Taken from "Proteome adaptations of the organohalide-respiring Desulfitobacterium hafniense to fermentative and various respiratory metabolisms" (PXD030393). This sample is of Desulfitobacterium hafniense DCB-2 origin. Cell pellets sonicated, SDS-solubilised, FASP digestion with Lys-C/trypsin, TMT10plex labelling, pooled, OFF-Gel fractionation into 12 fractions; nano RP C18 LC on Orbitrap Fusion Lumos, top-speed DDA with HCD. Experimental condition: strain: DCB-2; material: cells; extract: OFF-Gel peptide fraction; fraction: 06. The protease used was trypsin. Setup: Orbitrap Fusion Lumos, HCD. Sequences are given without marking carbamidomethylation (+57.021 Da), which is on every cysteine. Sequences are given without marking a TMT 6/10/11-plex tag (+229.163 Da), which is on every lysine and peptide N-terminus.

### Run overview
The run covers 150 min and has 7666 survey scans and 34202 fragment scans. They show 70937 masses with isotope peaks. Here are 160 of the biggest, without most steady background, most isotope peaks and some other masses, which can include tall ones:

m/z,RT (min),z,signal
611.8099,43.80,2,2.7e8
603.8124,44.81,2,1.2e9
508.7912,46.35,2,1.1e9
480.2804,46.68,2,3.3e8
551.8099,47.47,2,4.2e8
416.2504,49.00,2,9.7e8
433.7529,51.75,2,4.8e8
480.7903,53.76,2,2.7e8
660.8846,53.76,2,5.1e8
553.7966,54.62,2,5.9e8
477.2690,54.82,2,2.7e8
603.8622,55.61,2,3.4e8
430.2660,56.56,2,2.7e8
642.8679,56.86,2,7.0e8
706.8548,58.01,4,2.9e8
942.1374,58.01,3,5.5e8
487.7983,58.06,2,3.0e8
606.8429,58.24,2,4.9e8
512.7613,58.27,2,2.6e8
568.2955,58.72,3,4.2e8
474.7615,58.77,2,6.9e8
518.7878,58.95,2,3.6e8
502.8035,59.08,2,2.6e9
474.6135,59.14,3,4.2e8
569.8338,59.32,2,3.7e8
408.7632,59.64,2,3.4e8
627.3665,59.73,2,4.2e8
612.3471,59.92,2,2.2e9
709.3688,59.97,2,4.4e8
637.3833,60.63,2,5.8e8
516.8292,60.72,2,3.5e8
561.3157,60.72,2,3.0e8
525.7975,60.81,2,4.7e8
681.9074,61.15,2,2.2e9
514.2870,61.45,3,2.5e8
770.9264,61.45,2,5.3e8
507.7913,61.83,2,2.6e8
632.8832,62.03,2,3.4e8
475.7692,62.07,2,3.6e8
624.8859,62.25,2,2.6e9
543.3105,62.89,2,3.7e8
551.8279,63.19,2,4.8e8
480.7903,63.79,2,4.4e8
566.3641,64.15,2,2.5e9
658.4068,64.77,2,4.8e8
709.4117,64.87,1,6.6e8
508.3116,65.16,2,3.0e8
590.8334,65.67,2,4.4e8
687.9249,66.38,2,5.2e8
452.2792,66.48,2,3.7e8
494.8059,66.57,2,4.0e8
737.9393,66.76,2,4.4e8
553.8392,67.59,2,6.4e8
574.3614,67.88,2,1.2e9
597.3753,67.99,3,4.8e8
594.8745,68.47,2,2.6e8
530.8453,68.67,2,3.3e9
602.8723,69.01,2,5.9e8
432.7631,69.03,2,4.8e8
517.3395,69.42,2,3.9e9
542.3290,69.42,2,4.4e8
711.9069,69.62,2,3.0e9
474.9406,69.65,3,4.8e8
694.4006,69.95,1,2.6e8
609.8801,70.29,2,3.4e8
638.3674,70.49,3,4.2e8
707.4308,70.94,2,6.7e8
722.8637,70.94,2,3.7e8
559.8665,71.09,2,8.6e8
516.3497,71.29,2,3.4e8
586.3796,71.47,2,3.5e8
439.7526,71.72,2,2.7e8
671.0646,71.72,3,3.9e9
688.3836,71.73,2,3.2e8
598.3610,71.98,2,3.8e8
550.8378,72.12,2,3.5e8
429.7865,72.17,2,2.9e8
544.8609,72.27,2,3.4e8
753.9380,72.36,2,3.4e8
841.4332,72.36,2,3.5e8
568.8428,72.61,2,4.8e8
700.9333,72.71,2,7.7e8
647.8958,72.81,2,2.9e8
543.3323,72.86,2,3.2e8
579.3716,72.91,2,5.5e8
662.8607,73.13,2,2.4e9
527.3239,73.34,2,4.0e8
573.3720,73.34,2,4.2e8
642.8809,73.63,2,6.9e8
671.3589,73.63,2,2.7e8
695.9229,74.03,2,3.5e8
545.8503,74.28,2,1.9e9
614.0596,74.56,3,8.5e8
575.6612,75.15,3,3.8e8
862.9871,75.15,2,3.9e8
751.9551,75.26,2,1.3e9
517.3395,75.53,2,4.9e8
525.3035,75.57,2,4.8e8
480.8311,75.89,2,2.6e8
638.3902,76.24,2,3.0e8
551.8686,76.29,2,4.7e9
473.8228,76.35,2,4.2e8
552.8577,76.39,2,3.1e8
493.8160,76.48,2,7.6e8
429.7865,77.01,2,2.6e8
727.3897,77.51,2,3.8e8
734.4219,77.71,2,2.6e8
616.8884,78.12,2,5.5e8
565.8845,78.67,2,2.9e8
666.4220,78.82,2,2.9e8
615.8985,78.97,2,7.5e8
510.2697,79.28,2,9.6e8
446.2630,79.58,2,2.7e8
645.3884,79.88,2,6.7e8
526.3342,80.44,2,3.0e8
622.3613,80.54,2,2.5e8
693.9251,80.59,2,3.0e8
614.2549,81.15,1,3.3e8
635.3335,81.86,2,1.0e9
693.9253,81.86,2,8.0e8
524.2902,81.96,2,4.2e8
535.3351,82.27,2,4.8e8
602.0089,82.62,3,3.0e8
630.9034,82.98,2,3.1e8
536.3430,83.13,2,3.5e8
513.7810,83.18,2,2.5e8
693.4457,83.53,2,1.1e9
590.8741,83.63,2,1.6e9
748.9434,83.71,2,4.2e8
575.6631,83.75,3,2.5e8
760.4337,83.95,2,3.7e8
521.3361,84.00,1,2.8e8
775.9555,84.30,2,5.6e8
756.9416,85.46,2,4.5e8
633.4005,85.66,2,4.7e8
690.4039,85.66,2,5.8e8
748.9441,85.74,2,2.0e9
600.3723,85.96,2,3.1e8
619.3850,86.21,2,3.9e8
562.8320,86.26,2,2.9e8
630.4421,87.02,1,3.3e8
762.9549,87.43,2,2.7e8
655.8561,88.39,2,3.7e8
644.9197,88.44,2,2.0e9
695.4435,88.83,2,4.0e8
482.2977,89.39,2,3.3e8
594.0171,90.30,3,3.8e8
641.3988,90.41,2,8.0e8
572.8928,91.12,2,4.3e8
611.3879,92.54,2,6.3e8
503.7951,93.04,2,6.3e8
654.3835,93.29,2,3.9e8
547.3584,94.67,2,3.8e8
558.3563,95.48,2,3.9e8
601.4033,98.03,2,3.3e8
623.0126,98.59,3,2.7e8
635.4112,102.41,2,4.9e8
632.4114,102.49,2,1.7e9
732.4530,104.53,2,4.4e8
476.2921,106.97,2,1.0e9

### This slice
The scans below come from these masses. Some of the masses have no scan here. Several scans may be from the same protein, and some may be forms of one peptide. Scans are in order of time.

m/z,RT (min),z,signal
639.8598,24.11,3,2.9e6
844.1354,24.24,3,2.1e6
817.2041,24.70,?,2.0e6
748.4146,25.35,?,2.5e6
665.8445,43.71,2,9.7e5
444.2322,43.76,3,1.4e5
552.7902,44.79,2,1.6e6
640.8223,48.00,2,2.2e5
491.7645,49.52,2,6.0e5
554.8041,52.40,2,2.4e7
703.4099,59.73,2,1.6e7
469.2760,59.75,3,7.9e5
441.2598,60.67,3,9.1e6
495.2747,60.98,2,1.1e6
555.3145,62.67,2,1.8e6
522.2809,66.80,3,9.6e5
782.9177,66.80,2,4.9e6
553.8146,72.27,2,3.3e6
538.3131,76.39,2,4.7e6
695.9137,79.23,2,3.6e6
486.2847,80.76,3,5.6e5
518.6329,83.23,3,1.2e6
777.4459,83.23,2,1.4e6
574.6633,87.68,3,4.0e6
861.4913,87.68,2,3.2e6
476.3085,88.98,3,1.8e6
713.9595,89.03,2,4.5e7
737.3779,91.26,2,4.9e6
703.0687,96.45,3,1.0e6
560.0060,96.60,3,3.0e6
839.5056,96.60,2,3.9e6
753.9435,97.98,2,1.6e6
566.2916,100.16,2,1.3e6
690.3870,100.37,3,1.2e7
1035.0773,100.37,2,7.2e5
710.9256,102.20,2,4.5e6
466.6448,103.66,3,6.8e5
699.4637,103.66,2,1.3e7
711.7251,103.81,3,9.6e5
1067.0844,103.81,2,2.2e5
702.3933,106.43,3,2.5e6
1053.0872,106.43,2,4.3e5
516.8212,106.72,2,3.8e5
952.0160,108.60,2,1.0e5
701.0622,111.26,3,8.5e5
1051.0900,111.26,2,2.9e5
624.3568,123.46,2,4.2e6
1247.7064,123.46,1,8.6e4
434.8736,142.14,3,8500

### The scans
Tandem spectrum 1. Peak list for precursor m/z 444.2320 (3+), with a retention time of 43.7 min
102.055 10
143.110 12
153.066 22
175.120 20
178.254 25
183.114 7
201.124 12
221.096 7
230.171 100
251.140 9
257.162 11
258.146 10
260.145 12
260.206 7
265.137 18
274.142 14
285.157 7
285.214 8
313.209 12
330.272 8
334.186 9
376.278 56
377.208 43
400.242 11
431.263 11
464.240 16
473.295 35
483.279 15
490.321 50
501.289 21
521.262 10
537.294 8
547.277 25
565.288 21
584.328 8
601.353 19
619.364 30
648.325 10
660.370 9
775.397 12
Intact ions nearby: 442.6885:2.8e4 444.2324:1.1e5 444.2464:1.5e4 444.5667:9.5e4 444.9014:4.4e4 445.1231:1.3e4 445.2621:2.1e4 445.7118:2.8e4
Ranking: {"M(+15.99)STM(+15.99)ENK": "99%"}
Protein: 4-hydroxy-3-methylbut-2-enyl diphosphate reductase (ispH, B8G2Q3)
Annotated peaks:
230.171	cleaved tag
376.278	y1
490.321	y2
377.208	b1
473.295	y2-NH3
619.364	y3
547.277	b3-H2O
565.288	b3
501.289	b3-CH4SO
601.353	y3-H2O
464.240	b2
400.242	b2-CH4SO
102.055	imm(E)
648.325	b4-CH4SO
537.294	a3

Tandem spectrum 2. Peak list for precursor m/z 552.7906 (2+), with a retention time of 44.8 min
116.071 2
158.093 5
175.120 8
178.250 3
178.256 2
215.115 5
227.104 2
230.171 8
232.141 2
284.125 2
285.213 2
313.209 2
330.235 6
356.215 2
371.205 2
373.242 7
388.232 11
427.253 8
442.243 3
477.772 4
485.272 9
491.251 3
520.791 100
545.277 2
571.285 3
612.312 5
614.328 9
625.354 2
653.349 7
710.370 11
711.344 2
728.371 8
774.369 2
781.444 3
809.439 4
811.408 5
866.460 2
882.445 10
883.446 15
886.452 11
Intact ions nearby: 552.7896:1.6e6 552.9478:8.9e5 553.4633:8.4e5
Ranking: {"M(+15.99)NPEGVGR": "99%"}
Protein: Formate dehydrogenase, alpha subunit (Dhaf_4271, B8FUK6)
Annotated peaks:
520.791	prec-CH4SO^2+
388.232	y4
710.370	b5-CH4SO
614.328	y6
728.371	y7
175.120	y1
427.253	b2-CH4SO
230.171	cleaved tag
653.349	b4-CH4SO
158.093	y1-NH3
215.115	y2-NH3
809.439	b6-CH4SO
491.251	b2
284.125	internal-PEG
774.369	b5
711.344	y7-NH3
866.460	b7-CH4SO
371.205	y4-NH3
232.141	y2

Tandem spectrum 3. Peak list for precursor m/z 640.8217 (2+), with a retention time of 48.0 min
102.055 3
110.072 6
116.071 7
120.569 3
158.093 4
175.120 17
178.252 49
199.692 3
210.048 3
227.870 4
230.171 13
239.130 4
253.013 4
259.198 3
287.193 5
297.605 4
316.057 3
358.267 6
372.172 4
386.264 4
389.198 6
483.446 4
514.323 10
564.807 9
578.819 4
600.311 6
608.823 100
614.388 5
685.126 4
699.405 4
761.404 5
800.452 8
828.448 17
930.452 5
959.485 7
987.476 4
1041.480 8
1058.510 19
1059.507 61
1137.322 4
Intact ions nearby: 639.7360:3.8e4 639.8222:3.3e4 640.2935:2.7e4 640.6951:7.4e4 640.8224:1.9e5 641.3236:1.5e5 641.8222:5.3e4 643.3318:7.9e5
Ranking: {"GVQQGEMM(+15.99)R": "90%", "GVQQGEM(+15.99)MR": "10%"}
Protein: Dihydroorotase (pyrC, B8FT12)
Annotated peaks (top candidate):
608.823	prec-CH4SO^2+
828.448	b6
175.120	y1
230.171	cleaved tag
514.323	b3
800.452	a6
959.485	b7
358.267	a2
389.198	y3-CH4SO
930.452	y8-CH4SO
287.193	b1
699.405	b5
386.264	b2
158.093	y1-NH3
102.055	imm(E)
259.198	a1

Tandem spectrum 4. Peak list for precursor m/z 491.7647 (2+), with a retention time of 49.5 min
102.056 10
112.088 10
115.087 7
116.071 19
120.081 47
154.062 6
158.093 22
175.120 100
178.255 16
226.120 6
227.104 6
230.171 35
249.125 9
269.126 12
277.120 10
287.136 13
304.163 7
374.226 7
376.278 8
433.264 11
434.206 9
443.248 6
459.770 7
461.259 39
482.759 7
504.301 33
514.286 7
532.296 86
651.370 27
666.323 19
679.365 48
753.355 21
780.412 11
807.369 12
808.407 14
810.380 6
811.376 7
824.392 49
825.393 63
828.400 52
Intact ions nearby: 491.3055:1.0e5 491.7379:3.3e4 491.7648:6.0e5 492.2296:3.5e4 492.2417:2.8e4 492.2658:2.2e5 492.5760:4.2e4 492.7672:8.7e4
Ranking: {"SGSAFER": "99%"}
Protein: Formate dehydrogenase, alpha subunit (Dhaf_4271, B8FUK6)
Annotated peaks:
175.120	y1
532.296	b4
679.365	b5
120.081	imm(F)
461.259	b3
230.171	cleaved tag
504.301	a4
651.370	a5
158.093	y1-NH3
666.323	y6
808.407	b6
287.136	y2-NH3
780.412	a6
433.264	a3
277.120	internal-FE
102.056	imm(E)
112.088	imm(R-NH3)
434.206	y3-NH3
249.125	internal-FE-CO
482.759	prec-H2O^2+
304.163	y2
374.226	b2
514.286	b4-H2O
443.248	b3-H2O

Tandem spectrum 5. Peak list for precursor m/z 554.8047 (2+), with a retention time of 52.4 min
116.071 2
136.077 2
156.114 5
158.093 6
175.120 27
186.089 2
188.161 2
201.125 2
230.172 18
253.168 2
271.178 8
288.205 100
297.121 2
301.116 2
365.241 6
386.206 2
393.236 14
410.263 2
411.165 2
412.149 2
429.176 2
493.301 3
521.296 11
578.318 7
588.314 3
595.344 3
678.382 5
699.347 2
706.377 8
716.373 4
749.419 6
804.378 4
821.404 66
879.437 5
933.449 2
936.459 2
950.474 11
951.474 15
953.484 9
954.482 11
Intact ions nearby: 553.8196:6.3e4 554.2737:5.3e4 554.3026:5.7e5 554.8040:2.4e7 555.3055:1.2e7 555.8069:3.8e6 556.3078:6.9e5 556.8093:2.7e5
Ranking: {"YQGQDIR": "99%"}
Protein: DegV family protein (Dhaf_2801, B8FXA6)
Annotated peaks:
288.205	y2
821.404	b5
175.120	y1
230.172	cleaved tag
393.236	b1
521.296	b2
271.178	y2-NH3
706.377	b4
578.318	b3
365.241	a1
158.093	y1-NH3
678.382	a4
804.378	b5-NH3
716.373	y6
588.314	y5
493.301	a2
136.077	imm(Y)
386.206	y3-NH3
301.116	internal-GQD
699.347	y6-NH3
429.176	internal-QGQD
186.089	internal-QG

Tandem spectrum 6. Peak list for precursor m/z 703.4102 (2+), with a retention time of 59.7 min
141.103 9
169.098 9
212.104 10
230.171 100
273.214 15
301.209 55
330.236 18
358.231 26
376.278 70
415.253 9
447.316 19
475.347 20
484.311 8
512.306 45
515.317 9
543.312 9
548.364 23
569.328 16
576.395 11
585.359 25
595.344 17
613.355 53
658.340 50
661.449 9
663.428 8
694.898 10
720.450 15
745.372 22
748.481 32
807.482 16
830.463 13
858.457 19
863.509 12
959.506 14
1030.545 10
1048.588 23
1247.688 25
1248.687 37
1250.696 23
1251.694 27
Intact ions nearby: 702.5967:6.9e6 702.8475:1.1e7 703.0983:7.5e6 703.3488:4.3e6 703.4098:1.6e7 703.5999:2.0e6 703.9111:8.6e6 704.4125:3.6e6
Ranking: {"QGQDSLTAK": "99%"}
Protein: TRAP dicarboxylate transporter-DctP subunit (Dhaf_1241, B8G183)
Annotated peaks:
230.171	cleaved tag
376.278	y1
658.340	b4
748.481	y5
358.231	b1
1048.588	y8
548.364	y3
745.372	b5
447.316	y2
858.457	b6
330.236	a1
959.506	b7
830.463	a6
863.509	y6
694.898	prec-NH3^2+
1030.545	b8
415.253	b2
543.312	b3
515.317	a3
661.449	y4

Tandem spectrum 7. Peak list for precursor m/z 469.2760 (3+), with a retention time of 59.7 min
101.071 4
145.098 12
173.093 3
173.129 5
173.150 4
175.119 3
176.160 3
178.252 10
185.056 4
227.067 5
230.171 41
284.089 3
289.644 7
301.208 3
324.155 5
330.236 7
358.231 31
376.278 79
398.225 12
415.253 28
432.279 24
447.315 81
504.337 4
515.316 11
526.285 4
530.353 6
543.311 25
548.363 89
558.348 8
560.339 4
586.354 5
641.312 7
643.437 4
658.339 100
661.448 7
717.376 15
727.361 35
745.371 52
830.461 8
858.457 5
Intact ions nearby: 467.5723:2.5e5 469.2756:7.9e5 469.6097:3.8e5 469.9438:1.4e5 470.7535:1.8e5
Same neutral mass as scan 6, in a different charge state and at about the same time. Shared peaks include that scan's b3, b4, b5, b6, y1, y2, y3 and y4.
Ranking: {"QGQDSLTAK": "99%"}
Protein: TRAP dicarboxylate transporter-DctP subunit (Dhaf_1241, B8G183)
Annotated peaks:
658.339	b4
548.363	y3
447.315	y2
376.278	y1
745.371	b5
230.171	cleaved tag
727.361	b5-H2O
358.231	b1
415.253	b2
543.311	b3
717.376	a5
398.225	b2-NH3
145.098	internal-TA-CO
515.316	a3
830.461	a6
330.236	a1
661.448	y4
641.312	b4-NH3
530.353	y3-H2O
858.457	b6
643.437	y4-H2O
101.071	imm(Q)
526.285	b3-NH3
173.093	internal-TA

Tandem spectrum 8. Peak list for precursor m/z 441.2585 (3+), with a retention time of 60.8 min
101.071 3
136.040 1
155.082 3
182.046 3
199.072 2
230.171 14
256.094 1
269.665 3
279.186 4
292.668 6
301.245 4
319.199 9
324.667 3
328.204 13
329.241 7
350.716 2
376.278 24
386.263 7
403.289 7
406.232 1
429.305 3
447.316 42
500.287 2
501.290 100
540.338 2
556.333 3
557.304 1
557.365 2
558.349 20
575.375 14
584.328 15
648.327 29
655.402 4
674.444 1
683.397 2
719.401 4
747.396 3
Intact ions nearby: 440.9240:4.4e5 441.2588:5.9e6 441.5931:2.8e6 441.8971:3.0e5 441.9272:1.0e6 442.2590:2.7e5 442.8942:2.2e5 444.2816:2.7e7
Ranking: {"VGDM(+15.99)VQAK": "99%"}
Protein: 4-hydroxy-3-methylbut-2-enyl diphosphate reductase (ispH, B8G2Q3)
Annotated peaks:
501.290	b3
447.316	y2
648.327	b4
376.278	y1
558.349	y3-NH3
584.328	b4-CH4SO
230.171	cleaved tag
575.375	y3
386.263	b2
329.241	b1
301.245	a1
719.401	a5
429.305	y2-H2O
101.071	imm(Q)
747.396	b5
683.397	b5-CH4SO
557.365	y3-H2O
674.444	y4

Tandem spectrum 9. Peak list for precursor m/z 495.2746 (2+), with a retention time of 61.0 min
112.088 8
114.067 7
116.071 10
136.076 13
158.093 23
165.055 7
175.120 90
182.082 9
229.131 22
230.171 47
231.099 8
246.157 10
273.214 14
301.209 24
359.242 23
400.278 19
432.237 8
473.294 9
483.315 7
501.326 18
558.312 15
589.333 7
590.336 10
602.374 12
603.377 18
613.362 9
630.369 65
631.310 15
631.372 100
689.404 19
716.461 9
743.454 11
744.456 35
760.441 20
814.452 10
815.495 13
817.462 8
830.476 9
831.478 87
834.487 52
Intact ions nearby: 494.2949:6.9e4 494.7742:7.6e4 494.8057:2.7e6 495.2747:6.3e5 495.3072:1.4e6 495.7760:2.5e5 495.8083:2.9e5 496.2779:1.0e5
Ranking: {"AAADWAR": "95%"}
Protein: DegV family protein (Dhaf_2801, B8FXA6)
Annotated peaks:
175.120	y1
230.171	cleaved tag
301.209	b1
158.093	y1-NH3
229.131	y2-NH3
558.312	b4
273.214	a1
246.157	y2
432.237	y3
112.088	imm(R-NH3)

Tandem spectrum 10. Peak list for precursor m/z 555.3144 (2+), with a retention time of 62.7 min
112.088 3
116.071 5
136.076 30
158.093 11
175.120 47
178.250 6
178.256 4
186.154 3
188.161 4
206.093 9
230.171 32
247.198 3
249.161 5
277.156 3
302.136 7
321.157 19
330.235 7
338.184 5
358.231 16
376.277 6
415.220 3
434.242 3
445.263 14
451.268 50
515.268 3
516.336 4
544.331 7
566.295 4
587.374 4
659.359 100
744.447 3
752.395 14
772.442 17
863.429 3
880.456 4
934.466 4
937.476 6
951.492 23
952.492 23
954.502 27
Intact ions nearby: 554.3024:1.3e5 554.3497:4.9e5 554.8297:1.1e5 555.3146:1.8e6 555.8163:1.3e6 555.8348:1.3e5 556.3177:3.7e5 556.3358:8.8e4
Ranking: {"QSVDIYR": "99%"}
Protein: CRISPR-associated HD domain protein (Dhaf_2186, B8FSK9)
Annotated peaks:
659.359	b4
451.268	y3
175.120	y1
230.171	cleaved tag
136.076	imm(Y)
321.157	y2-NH3
772.442	b5
358.231	b1
445.263	b2
752.395	y6
158.093	y1-NH3
330.235	a1
302.136	internal-SVD
544.331	b3
338.184	y2
249.161	internal-IY-CO
516.336	a3
566.295	y4
744.447	a5
112.088	imm(R-NH3)
277.156	internal-IY
434.242	y3-NH3
415.220	internal-SVDI

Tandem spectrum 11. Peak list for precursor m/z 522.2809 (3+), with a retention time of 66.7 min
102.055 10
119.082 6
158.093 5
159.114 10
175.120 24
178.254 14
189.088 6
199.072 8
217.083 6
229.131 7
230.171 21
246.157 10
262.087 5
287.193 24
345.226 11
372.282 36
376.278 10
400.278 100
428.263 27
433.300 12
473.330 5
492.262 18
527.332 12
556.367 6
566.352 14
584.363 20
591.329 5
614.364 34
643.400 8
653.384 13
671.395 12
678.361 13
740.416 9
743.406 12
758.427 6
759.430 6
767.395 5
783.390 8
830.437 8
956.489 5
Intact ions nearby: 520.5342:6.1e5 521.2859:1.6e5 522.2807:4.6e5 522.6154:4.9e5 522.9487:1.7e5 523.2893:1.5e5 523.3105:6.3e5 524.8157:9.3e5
Ranking: {"GIPSSSESVM(+15.99)VAR": "99%"}
Protein: Dihydroorotase (pyrC, B8FT12)
Annotated peaks:
400.278	b2
372.282	a2
614.364	y6-CH4SO
428.263	y4-CH4SO
287.193	b1
175.120	y1
230.171	cleaved tag
584.363	b4
492.262	y4
566.352	b4-H2O
653.384	b5-H2O
678.361	y6
743.406	y7-CH4SO
527.332	y5-CH4SO
671.395	b5
345.226	y3
102.055	imm(E)
246.157	y2
740.416	b6-H2O
830.437	y8-CH4SO
199.072	internal-SE-H2O
643.400	a5
229.131	y2-NH3
217.083	internal-SE
189.088	internal-SE-CO
556.367	a4
758.427	b6
591.329	y5
158.093	y1-NH3
956.489	b8-H2O

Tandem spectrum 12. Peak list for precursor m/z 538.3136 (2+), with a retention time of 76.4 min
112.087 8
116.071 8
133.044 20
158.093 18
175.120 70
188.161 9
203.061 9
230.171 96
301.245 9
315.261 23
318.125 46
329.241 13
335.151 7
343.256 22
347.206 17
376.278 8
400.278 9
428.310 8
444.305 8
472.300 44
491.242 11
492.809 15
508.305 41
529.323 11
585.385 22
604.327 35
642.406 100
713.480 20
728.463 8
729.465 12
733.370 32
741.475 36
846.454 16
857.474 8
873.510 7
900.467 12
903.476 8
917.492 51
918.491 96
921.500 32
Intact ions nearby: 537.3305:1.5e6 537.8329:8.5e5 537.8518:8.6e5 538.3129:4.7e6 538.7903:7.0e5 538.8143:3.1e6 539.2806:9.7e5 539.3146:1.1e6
Ranking: {"IELGVCR": "99%"}
Protein: SsrA-binding protein (smpB, B8FXV6)
Annotated peaks:
642.406	b4
230.171	cleaved tag
175.120	y1
318.125	y2-NH3
472.300	b2
741.475	b5
604.327	y5
733.370	y6
315.261	a1
585.385	b3
343.256	b1
713.480	a5
133.044	imm(C(cam))
158.093	y1-NH3
491.242	y4
112.087	imm(R-NH3)
444.305	a2
335.151	y2

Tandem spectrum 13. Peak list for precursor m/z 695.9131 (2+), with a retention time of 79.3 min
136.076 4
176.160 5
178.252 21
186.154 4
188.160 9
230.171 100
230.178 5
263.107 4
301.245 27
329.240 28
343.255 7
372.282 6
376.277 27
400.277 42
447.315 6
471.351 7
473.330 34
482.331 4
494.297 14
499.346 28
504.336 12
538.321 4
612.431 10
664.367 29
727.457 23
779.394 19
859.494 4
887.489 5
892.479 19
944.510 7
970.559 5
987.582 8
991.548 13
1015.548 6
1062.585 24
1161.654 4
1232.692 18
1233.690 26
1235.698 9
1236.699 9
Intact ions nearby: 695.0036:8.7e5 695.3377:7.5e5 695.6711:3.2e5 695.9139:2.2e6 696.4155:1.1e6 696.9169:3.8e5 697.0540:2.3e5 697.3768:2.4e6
Ranking: {"VAVLDCGAK": "99%"}
Protein: Carbamoyl phosphate synthase small chain (carA, B8FT11)
Annotated peaks:
230.171	cleaved tag
400.277	b2
664.367	y4
499.346	b3
329.240	b1
376.277	y1
301.245	a1
1062.585	y8
727.457	b5
892.479	y6
779.394	y5
991.548	y7
504.336	y3
612.431	b4
471.351	a3
944.510	b7
372.282	a2
1015.548	b8
447.315	y2
887.489	b6
859.494	a6

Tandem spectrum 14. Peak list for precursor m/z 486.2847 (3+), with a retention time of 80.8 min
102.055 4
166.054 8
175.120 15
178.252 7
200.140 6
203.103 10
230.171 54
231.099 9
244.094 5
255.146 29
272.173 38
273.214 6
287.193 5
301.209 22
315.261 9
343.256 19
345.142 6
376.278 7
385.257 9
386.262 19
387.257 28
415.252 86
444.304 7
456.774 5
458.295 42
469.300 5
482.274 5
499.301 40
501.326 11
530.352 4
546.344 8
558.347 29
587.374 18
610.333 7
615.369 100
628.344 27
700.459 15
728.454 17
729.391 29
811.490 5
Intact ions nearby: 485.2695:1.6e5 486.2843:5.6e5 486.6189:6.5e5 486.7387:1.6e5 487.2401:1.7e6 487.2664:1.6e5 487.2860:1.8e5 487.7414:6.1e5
Ranking: {"ITGGGLTENIPR": "99%"}
Protein: Phosphoribosylformylglycinamidine cyclo-ligase (purM, B8FP03)
Annotated peaks:
615.369	b5
230.171	cleaved tag
499.301	y4
272.173	y2
729.391	y6
558.347	b4
255.146	y2-NH3
628.344	y5
343.256	b1
587.374	a5
728.454	b6
700.459	a6
175.120	y1
501.326	b3
203.103	internal-TE-CO
385.257	y3
315.261	a1
231.099	internal-TE
610.333	y5-H2O
444.304	b2
345.142	internal-TEN
482.274	y4-NH3
244.094	internal-EN
811.490	b7-H2O
102.055	imm(E)
530.352	a4

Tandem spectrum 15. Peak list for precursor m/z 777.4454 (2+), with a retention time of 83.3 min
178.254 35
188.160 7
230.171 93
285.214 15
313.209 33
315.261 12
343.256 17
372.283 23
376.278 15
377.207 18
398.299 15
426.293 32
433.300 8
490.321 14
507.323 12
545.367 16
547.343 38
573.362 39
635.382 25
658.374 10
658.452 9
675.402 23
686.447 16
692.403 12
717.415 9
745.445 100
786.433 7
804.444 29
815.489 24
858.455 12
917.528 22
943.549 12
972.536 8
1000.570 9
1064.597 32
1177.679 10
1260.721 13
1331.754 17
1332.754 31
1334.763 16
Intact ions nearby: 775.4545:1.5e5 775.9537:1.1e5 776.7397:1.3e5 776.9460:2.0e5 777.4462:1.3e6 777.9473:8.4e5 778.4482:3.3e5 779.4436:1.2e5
Ranking: {"M(+15.99)IFLEQGGGK": "99%"}
Protein: TRAP dicarboxylate transporter-DctP subunit (Dhaf_1241, B8G183)
Annotated peaks:
745.445	prec-CH4SO^2+
230.171	cleaved tag
573.362	b3-CH4SO
547.343	y4
426.293	b2-CH4SO
1064.597	y8
804.444	y6
815.489	b5-CH4SO
675.402	y5
917.528	y7
377.207	b1
686.447	b4-CH4SO
376.278	y1
490.321	y3
943.549	b6-CH4SO
1177.679	y9
658.374	y5-NH3
1000.570	b7-CH4SO
433.300	y2
786.433	y6-H2O

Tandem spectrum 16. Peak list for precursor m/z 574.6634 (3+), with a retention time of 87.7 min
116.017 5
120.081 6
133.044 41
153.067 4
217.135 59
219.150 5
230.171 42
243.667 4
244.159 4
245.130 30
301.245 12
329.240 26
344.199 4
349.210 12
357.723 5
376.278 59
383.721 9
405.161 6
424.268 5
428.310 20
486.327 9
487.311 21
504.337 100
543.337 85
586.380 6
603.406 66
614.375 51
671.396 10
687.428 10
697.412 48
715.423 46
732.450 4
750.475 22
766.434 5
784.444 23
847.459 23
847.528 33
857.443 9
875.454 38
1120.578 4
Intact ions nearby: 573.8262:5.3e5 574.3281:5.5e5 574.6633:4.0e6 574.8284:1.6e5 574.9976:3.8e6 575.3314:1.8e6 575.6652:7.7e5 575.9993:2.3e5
Ranking: {"VVDATCPFVQK": "99%"}
Protein: 4-hydroxy-3-methylbut-2-enyl diphosphate reductase (ispH, B8G2Q3)
Annotated peaks:
504.337	y2
543.337	b3
603.406	y3
217.135	internal-PF-CO
376.278	y1
614.375	b4
697.412	b5-H2O
715.423	b5
230.171	cleaved tag
133.044	imm(C(cam))
875.454	b6
847.528	y5
245.130	internal-PF
329.240	b1
847.459	a6
750.475	y4
487.311	y2-NH3
428.310	b2
301.245	a1
687.428	a5
486.327	y2-H2O
857.443	b6-H2O
120.081	imm(F)
405.161	internal-CPF
586.380	y3-NH3
424.268	y5^2+
344.199	internal-PFV
244.159	y2-NH3^2+

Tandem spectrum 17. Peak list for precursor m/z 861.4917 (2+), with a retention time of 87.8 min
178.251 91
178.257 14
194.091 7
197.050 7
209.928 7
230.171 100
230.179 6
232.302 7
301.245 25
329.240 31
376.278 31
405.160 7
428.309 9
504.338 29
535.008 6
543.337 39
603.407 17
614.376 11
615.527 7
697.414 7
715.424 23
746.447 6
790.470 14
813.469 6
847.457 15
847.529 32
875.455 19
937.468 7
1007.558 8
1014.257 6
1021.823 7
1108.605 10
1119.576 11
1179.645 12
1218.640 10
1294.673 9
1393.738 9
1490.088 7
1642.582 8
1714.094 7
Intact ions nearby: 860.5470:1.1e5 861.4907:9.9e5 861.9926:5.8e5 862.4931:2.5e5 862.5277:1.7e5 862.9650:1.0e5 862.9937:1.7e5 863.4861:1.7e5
The same neutral mass as scan 16, at another charge and at about the same time. Shared peaks include that scan's b3, b4, b5, b6, y1, y2, y3 and y5.
Ranking: {"VVDATCPFVQK": "99%"}
Protein: 4-hydroxy-3-methylbut-2-enyl diphosphate reductase (ispH, B8G2Q3)
Annotated peaks:
230.171	cleaved tag
543.337	b3
847.529	y5
329.240	b1
376.278	y1
504.338	y2
301.245	a1
715.424	b5
875.455	b6
603.407	y3
847.457	a6
1179.645	y8
614.376	b4
1119.576	b8
1108.605	y7
1218.640	b9
1294.673	y9
1393.738	y10
428.309	b2
1007.558	y6
405.160	internal-CPF
697.414	b5-H2O

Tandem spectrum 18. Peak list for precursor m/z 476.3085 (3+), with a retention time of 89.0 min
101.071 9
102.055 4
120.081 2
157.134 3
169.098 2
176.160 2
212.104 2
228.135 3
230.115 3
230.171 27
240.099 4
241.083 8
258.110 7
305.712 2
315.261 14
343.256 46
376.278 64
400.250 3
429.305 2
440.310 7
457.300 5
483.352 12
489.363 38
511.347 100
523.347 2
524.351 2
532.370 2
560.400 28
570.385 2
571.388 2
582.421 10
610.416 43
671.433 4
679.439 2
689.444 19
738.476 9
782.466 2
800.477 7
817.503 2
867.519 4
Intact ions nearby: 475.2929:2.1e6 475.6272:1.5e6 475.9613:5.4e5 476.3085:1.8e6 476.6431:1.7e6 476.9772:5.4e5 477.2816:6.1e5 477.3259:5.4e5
Ranking: {"IPAVQEAIK": "99%"}
Protein: Chaperone protein DnaK (dnaK, B8FUN4)
Annotated peaks:
511.347	b3
376.278	y1
343.256	b1
610.416	b4
489.363	y2
560.400	y3
230.171	cleaved tag
689.444	y4
315.261	a1
483.352	a3
582.421	a4
101.071	imm(Q)
738.476	b5
440.310	b2
800.477	y5-NH3
258.110	internal-QE
102.055	imm(E)
671.433	y4-H2O
240.099	internal-QE-H2O
867.519	b6
400.250	y5-H2O^2+
230.115	internal-QE-CO
228.135	internal-VQ
169.098	internal-PA
817.503	y5

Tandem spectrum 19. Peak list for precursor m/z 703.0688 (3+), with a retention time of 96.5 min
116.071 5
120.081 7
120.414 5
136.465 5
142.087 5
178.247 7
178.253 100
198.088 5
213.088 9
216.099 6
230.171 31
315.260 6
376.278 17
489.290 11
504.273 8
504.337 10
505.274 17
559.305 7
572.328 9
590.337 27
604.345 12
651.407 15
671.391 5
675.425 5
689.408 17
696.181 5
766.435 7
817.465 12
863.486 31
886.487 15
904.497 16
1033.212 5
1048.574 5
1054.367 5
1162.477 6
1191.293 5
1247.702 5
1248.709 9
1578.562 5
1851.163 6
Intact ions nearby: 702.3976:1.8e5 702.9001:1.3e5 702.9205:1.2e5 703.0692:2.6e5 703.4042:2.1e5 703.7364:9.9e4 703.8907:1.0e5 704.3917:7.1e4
Ranking: {"TGTTVQSINLPDFQK": "99%"}
Protein: Restriction modification system DNA specificity domain protein (Dhaf_3953, B8FSH8)
Annotated peaks:
863.486	y5
230.171	cleaved tag
590.337	b4
376.278	y1
689.408	b5
904.497	b7
651.407	y3
886.487	b7-H2O
817.465	b6
489.290	b3
504.337	y2
572.328	b4-H2O
213.088	internal-PD
766.435	y4
120.081	imm(F)
216.099	internal-QS
198.088	internal-QS-H2O
671.391	b5-H2O

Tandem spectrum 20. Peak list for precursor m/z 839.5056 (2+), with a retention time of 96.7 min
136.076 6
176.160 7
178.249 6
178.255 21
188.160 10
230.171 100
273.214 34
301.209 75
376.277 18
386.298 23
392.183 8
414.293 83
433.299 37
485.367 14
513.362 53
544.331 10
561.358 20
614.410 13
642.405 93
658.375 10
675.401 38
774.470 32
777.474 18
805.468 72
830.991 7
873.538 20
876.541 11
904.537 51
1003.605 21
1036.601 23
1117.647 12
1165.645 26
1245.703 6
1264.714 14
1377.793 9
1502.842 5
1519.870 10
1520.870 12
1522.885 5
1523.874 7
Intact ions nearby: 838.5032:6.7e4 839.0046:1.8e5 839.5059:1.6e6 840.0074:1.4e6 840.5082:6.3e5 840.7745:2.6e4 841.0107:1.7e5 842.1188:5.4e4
Ranking: {"ALVEYVVNQGK": "99%"}
Protein: Dihydroorotase (pyrC, B8FT12)
Annotated peaks:
230.171	cleaved tag
642.405	b4
414.293	b2
301.209	b1
805.468	b5
513.362	b3
904.537	b6
675.401	y4
433.299	y2
273.214	a1
774.470	y5
1165.645	y8
386.298	a2
1036.601	y7
1003.605	b7
873.538	y6
561.358	y3
777.474	a5
376.277	y1
1264.714	y9
485.367	a3
614.410	a4
1117.647	b8
876.541	a6
544.331	y3-NH3
658.375	y4-NH3
1377.793	y10
392.183	internal-VEY
830.991	prec-NH3^2+
1245.703	b9
136.076	imm(Y)

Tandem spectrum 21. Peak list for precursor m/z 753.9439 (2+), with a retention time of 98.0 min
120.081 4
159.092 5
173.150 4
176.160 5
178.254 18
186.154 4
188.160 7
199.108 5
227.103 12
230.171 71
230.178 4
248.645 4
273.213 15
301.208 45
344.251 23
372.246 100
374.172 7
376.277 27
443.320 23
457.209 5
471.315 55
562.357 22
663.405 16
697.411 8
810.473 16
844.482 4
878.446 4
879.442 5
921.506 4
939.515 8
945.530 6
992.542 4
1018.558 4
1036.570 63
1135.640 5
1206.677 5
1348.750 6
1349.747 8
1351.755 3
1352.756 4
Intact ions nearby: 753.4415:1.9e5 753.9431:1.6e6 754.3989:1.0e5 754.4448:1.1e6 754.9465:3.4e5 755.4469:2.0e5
Ranking: {"AAVPEFTWK": "99%"}
Protein: TRAP dicarboxylate transporter-DctP subunit (Dhaf_1241, B8G183)
Annotated peaks:
372.246	b2
230.171	cleaved tag
1036.570	y6
471.315	b3
301.208	b1
376.277	y1
344.251	a2
443.320	a3
562.357	y2
810.473	y4
663.405	y3
273.213	a1
227.103	internal-PE
939.515	y5
697.411	b5
374.172	internal-PEF
945.530	b7
1206.677	y8
1135.640	y7
159.092	imm(W)
199.108	internal-PE-CO
120.081	imm(F)
1018.558	y6-H2O
921.506	y5-H2O
844.482	b6

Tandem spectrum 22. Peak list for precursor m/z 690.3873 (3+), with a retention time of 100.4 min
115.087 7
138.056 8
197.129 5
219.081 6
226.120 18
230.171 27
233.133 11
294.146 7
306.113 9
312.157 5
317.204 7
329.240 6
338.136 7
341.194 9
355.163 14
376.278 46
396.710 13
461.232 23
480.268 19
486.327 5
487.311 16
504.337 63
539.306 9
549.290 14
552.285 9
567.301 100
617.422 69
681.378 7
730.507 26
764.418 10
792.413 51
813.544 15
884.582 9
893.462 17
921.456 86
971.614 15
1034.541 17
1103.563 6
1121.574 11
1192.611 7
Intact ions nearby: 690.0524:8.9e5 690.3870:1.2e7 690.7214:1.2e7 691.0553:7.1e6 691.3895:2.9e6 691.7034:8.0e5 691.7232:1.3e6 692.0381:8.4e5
Ranking: {"SYSPQEISAM(+15.99)ILQK": "99%"}
Protein: Chaperone protein DnaK (dnaK, B8FUN4)
Annotated peaks:
567.301	b3
921.456	b6
617.422	y3
504.337	y2
792.413	b5
376.278	y1
230.171	cleaved tag
730.507	y4
480.268	b2
226.120	internal-PQ
893.462	a6
1034.541	b7
487.311	y2-NH3
813.544	y5-CH4SO
971.614	y7-CH4SO
549.290	b3-H2O
355.163	internal-PQE
1121.574	b8
764.418	a5
884.582	y6-CH4SO
539.306	a3
306.113	internal-SAM(+15.99)
317.204	b1
1192.611	b9
219.081	internal-AM(+15.99)
1103.563	b8-H2O
486.327	y2-H2O

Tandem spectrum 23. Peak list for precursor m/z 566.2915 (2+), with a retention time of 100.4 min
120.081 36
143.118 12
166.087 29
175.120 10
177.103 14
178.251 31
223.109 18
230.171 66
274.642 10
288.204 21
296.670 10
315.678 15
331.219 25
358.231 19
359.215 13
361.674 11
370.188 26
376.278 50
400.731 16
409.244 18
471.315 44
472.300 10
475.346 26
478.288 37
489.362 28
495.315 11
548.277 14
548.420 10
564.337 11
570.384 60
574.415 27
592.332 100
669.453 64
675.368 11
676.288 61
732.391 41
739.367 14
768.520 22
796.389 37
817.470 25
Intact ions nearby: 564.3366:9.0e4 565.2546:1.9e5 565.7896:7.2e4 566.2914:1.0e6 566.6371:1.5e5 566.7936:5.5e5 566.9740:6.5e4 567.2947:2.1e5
Ranking: {"TFNM(+15.99)GIGF": "99%"}
Protein: Phosphoribosylformylglycinamidine cyclo-ligase (purM, B8FP03)
Annotated peaks:
592.332	b3
230.171	cleaved tag
732.391	b5-CH4SO
478.288	b2
796.389	b5
120.081	imm(F)
166.087	y1
331.219	b1
223.109	y2
739.367	b4
675.368	b4-CH4SO
564.337	a3

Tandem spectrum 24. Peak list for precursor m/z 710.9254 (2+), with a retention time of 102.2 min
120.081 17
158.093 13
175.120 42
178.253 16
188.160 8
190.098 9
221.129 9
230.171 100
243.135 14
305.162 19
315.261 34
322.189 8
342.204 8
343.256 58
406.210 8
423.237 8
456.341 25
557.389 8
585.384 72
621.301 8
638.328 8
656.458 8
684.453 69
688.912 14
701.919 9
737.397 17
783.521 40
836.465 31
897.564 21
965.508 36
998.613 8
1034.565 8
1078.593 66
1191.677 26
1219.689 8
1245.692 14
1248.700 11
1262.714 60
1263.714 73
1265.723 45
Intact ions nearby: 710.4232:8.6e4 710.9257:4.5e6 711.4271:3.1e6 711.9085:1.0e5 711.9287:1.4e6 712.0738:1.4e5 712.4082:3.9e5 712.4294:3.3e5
Ranking: {"LIEVVNTTFR": "99%"}
Protein: Transcriptional regulator, GntR family (Dhaf_4635, B8FXN5)
Annotated peaks:
230.171	cleaved tag
585.384	b3
684.453	b4
1078.593	y9
343.256	b1
175.120	y1
783.521	b5
965.508	y8
315.261	a1
836.465	y7
456.341	b2
897.564	b6
305.162	y2-NH3
737.397	y6
120.081	imm(F)
243.135	internal-IE
158.093	y1-NH3
701.919	prec-H2O^2+
557.389	a3
621.301	y5-NH3
656.458	a4
322.189	y2
342.204	internal-IEV
638.328	y5
406.210	y3-NH3
998.613	b7
423.237	y3

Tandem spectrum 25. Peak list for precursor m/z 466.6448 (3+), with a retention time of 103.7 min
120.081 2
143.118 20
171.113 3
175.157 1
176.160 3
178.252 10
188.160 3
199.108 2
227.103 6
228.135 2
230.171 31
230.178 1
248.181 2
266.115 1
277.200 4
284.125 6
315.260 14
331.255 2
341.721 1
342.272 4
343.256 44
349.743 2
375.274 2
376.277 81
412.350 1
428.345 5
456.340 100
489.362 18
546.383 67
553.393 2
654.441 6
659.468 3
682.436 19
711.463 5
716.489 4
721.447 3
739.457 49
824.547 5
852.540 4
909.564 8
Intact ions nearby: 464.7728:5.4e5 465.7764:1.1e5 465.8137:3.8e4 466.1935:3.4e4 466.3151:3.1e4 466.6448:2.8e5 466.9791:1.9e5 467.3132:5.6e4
Ranking: {"ILPEGLGIK": "99%"}
Protein: Phosphoribosylformylglycinamidine cyclo-ligase (purM, B8FP03)
Annotated peaks:
456.340	b2
376.277	y1
546.383	y3
739.457	b5
343.256	b1
230.171	cleaved tag
143.118	internal-GL-CO
682.436	b4
489.362	y2
315.260	a1
909.564	b7
227.103	internal-PE
654.441	a4
284.125	internal-PEG
428.345	a2
711.463	a5
824.547	a6
716.489	y5
852.540	b6
171.113	internal-GL
721.447	b5-H2O
659.468	y4
199.108	internal-PE-CO
228.135	internal-GLG
553.393	b3
266.115	internal-PEG-H2O

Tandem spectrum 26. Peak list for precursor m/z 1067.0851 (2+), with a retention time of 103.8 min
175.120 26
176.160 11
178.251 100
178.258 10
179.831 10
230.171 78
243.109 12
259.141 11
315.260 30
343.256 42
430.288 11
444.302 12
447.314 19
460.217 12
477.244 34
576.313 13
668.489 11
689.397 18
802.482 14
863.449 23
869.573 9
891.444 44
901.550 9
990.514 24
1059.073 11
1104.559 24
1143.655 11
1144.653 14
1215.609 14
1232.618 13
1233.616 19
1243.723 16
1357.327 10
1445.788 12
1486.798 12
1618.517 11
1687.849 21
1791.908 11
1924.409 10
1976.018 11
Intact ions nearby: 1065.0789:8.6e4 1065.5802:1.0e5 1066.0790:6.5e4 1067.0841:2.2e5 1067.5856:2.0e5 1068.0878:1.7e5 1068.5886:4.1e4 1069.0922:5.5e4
Ranking: {"LSW(+31.99)NEVNQVILVGGSTR": "85%"}
Protein: Chaperone protein DnaK (dnaK, B8FUN4)
Annotated peaks:
230.171	cleaved tag
891.444	b5
343.256	b1
477.244	y5
315.260	a1
175.120	y1
990.514	b6
1104.559	b7
863.449	a5
1233.616	b8 isotope
689.397	y7
1144.653	y11 isotope
802.482	y8
576.313	y6
1232.618	b8
243.109	internal-NQ
460.217	y5-NH3
1143.655	y11
430.288	b2
259.141	y2-NH3
901.550	y9

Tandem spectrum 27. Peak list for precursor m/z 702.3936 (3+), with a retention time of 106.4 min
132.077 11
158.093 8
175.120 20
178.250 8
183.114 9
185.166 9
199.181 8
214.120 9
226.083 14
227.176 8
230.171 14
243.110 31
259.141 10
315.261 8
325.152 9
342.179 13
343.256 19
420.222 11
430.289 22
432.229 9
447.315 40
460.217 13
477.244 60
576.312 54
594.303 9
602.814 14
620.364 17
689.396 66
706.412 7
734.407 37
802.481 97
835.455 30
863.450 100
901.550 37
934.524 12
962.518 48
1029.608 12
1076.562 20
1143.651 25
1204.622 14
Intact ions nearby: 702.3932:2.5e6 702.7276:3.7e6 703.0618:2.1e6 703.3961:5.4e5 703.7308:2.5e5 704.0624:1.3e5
Relative to scan 26, the neutral mass is about 28.00 Da lighter. Recurring here: scan 26's b2, y1, y5, y6, y7, y8, y9 and y11. Shifted by that mass: that scan's b5 to 863.450, b6 to 962.518, b7 to 1076.562, b8 to 1204.622.
Ranking: {"LSW(+3.99)NEVNQVILVGGSTR": "90%"}
Protein: Chaperone protein DnaK (dnaK, B8FUN4)
Annotated peaks:
863.450	b5
802.481	y8
689.396	y7
477.244	y5
576.312	y6
962.518	b6
901.550	y9
734.407	b4
243.110	internal-NQ
835.455	a5
1143.651	y11
430.289	b2
1076.562	b7
175.120	y1
343.256	b1
620.364	b3
1204.622	b8
230.171	cleaved tag
460.217	y5-NH3
342.179	internal-VNQ
934.524	a6
1029.608	y10
420.222	y4
259.141	y2-NH3
214.120	internal-VN
227.176	internal-IL
158.093	y1-NH3
199.181	internal-IL-CO
315.261	a1
706.412	a4

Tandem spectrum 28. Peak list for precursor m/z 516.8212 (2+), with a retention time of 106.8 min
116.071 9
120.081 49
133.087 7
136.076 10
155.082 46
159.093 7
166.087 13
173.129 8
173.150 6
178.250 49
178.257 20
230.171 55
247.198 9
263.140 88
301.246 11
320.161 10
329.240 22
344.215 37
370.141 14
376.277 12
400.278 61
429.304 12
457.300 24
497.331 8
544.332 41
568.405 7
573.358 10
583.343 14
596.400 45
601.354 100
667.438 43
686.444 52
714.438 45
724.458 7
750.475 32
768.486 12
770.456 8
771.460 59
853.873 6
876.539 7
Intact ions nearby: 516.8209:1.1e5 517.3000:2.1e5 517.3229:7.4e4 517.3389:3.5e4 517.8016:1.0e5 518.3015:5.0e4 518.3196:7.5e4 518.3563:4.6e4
Ranking: {"VAPVATVF": "99%"}
Protein: Nitrous-oxide reductase (Dhaf_0209, B8FZJ4)
Annotated peaks:
400.278	b2
230.171	cleaved tag
120.081	imm(F)
596.400	b4
667.438	b5
750.475	b6-H2O
329.240	b1
166.087	y1
768.486	b6
301.246	a1
497.331	b3
568.405	a4

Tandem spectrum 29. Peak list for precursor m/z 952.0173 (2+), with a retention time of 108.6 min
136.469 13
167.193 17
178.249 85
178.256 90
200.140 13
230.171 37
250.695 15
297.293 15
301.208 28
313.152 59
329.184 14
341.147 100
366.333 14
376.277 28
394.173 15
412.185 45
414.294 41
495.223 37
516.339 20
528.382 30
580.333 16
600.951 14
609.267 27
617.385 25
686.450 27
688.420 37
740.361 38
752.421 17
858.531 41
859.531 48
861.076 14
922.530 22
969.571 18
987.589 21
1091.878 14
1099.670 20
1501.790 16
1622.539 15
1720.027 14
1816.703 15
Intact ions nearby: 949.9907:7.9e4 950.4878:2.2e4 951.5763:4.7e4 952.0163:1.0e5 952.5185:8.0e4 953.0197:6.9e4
Ranking: unidentified

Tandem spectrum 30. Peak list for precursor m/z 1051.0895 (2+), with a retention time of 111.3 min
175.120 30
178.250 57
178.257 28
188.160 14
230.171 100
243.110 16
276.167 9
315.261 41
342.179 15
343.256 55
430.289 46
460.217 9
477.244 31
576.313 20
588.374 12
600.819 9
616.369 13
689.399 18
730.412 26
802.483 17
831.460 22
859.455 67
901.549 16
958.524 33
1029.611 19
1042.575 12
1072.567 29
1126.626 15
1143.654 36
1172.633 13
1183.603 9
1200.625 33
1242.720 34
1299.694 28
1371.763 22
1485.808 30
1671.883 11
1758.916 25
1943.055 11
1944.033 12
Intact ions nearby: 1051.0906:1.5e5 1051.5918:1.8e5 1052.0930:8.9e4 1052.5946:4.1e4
Against scan 27, the neutral mass is about 3.99 Da lighter. Recurring here: scan 27's y1, y5, y6, y7, y8, y9, y10 and y11. Moved by the same mass: that scan's b3 to 616.369, b4 to 730.412, b5 to 859.455, b6 to 958.524, b7 to 1072.567.
Ranking: {"LSWNEVNQVILVGGSTR": "99%"}
Protein: Chaperone protein DnaK (dnaK, B8FUN4)
Annotated peaks:
230.171	cleaved tag
859.455	b5
343.256	b1
430.289	b2
315.261	a1
1143.654	y11
1242.720	y12
958.524	b6
1200.625	b8
477.244	y5
175.120	y1
1485.808	y14
1072.567	b7
1299.694	b9
730.412	b4
1758.916	y16
1371.763	y13
831.460	a5
576.313	y6
1029.611	y10
689.399	y7
802.483	y8
901.549	y9
243.110	internal-NQ
1126.626	y11-NH3
342.179	internal-VNQ
616.369	b3
1172.633	a8
588.374	a3
1042.575	prec-NH3^2+
1671.883	y15
460.217	y5-NH3
276.167	y2
1183.603	b8-NH3

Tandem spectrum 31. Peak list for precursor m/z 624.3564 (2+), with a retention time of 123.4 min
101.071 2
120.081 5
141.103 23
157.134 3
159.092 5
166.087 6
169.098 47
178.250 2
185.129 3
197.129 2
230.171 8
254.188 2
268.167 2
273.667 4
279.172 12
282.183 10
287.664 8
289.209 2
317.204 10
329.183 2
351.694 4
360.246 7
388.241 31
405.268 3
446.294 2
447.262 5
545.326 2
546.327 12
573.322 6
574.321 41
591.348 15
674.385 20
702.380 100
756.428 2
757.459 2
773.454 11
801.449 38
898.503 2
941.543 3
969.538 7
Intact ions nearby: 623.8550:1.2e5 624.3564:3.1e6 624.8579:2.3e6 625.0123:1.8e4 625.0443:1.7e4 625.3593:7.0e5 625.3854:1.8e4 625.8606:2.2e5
Ranking: {"SAWQVPALF": "99%"}
Protein: Phosphoribosylformylglycinamidine cyclo-ligase (purM, B8FP03)
Annotated peaks:
702.380	b4
169.098	internal-PA
574.321	b3
801.449	b5
388.241	b2
141.103	internal-PA-CO
674.385	y6
546.327	y5
279.172	y2
773.454	a5
282.183	internal-PAL
317.204	b1
230.171	cleaved tag
360.246	a2
969.538	b7
166.087	y1
120.081	imm(F)
447.262	y4
159.092	imm(W)
157.134	internal-AL-CO
941.543	a7
185.129	internal-AL
898.503	b6
289.209	a1
268.167	internal-VPA
101.071	imm(Q)
197.129	internal-VP

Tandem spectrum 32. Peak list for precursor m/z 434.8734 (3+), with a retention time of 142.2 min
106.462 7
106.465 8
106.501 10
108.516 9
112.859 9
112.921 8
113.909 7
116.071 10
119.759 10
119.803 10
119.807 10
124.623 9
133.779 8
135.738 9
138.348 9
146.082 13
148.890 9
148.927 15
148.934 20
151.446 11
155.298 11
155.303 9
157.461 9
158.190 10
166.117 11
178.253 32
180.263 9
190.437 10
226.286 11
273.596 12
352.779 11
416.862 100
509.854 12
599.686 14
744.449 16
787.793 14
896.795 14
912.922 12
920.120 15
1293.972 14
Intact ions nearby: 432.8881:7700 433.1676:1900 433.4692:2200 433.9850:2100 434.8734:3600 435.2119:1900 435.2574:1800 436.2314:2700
Ranking: no peptide assigned

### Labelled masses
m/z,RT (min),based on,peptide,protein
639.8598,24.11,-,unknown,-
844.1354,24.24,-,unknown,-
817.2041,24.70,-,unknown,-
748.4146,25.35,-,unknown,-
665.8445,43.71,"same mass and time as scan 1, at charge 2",M(+15.99)STM(+15.99)ENK,ispH
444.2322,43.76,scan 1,M(+15.99)STM(+15.99)ENK,ispH
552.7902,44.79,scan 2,M(+15.99)NPEGVGR,"Formate dehydrogenase, alpha subunit (B8FUK6)"
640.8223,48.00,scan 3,GVQQGEMM(+15.99)R (site uncertain),pyrC
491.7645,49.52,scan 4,SGSAFER,"Formate dehydrogenase, alpha subunit (B8FUK6)"
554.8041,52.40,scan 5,YQGQDIR,DegV family protein (B8FXA6)
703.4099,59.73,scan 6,QGQDSLTAK,TRAP dicarboxylate transporter-DctP subunit (B8G183)
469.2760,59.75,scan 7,QGQDSLTAK,TRAP dicarboxylate transporter-DctP subunit (B8G183)
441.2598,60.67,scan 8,VGDM(+15.99)VQAK,ispH
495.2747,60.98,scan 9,AAADWAR,DegV family protein (B8FXA6)
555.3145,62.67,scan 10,QSVDIYR,CRISPR-associated HD domain protein (B8FSK9)
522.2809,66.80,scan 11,GIPSSSESVM(+15.99)VAR,pyrC
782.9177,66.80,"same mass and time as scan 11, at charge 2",GIPSSSESVM(+15.99)VAR,pyrC
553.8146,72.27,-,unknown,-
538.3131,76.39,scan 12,IELGVCR,smpB
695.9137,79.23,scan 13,VAVLDCGAK,carA
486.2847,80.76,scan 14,ITGGGLTENIPR,purM
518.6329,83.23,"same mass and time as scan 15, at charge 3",M(+15.99)IFLEQGGGK,TRAP dicarboxylate transporter-DctP subunit (B8G183)
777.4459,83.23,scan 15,M(+15.99)IFLEQGGGK,TRAP dicarboxylate transporter-DctP subunit (B8G183)
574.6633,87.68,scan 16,VVDATCPFVQK,ispH
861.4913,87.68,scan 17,VVDATCPFVQK,ispH
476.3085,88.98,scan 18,IPAVQEAIK,dnaK
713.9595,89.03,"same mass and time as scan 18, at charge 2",IPAVQEAIK,dnaK
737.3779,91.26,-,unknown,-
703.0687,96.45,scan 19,TGTTVQSINLPDFQK,Restriction modification system DNA specificity domain protein (B8FSH8)
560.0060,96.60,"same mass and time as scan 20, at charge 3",ALVEYVVNQGK,pyrC
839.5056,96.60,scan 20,ALVEYVVNQGK,pyrC
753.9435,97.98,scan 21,AAVPEFTWK,TRAP dicarboxylate transporter-DctP subunit (B8G183)
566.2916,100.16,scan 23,TFNM(+15.99)GIGF,purM
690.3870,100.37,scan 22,SYSPQEISAM(+15.99)ILQK,dnaK
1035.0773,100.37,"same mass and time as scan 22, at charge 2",SYSPQEISAM(+15.99)ILQK,dnaK
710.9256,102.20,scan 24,LIEVVNTTFR,"Transcriptional regulator, GntR family (B8FXN5)"
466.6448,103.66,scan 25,ILPEGLGIK,purM
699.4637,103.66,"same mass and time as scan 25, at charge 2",ILPEGLGIK,purM
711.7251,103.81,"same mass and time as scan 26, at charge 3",LSW(+31.99)NEVNQVILVGGSTR,dnaK
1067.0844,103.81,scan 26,LSW(+31.99)NEVNQVILVGGSTR,dnaK
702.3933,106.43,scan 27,LSW(+3.99)NEVNQVILVGGSTR,dnaK
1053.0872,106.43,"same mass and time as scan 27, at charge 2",LSW(+3.99)NEVNQVILVGGSTR,dnaK
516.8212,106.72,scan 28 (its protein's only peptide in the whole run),VAPVATVF,Nitrous-oxide reductase (B8FZJ4) (rests on one peptide)
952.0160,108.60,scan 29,unknown,-
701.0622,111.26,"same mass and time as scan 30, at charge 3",LSWNEVNQVILVGGSTR,dnaK
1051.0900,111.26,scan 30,LSWNEVNQVILVGGSTR,dnaK
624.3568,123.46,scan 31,SAWQVPALF,purM
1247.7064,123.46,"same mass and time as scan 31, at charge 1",SAWQVPALF,purM
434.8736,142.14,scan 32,unknown,-

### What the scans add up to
- Scans 1, 8, 16 and 17: 3 peptides of 4-hydroxy-3-methylbut-2-enyl diphosphate reductase (ispH, B8G2Q3). These scans cover residues 89-99, 271-277 and 602-609 of its 661 residues.
- Scans 2 and 4: 2 peptides of Formate dehydrogenase, alpha subunit (Dhaf_4271, B8FUK6). These scans cover residues 475-481 and 803-810 of its 1016 residues.
- Scans 3, 11 and 20: 3 peptides of Dihydroorotase (pyrC, B8FT12). These scans cover residues 111-121, 163-171 and 212-224 of its 434 residues.
- Scans 5 and 9: 2 peptides of DegV family protein (Dhaf_2801, B8FXA6). These scans cover residues 130-136 and 252-258 of its 284 residues.
- Scans 6, 7, 15 and 21: 3 peptides of TRAP dicarboxylate transporter-DctP subunit (Dhaf_1241, B8G183). These scans cover residues 38-46, 134-143 and 332-340 of its 385 residues.
- Scans 14, 23, 25 and 31: 4 peptides of Phosphoribosylformylglycinamidine cyclo-ligase (purM, B8FP03). These scans cover residues 244-264, 268-276 and 293-300 of its 339 residues.
- Scans 18, 22, 26, 27 and 30: 3 peptides of Chaperone protein DnaK (dnaK, B8FUN4). These scans cover residues 85-98 and 300-325 of its 614 residues.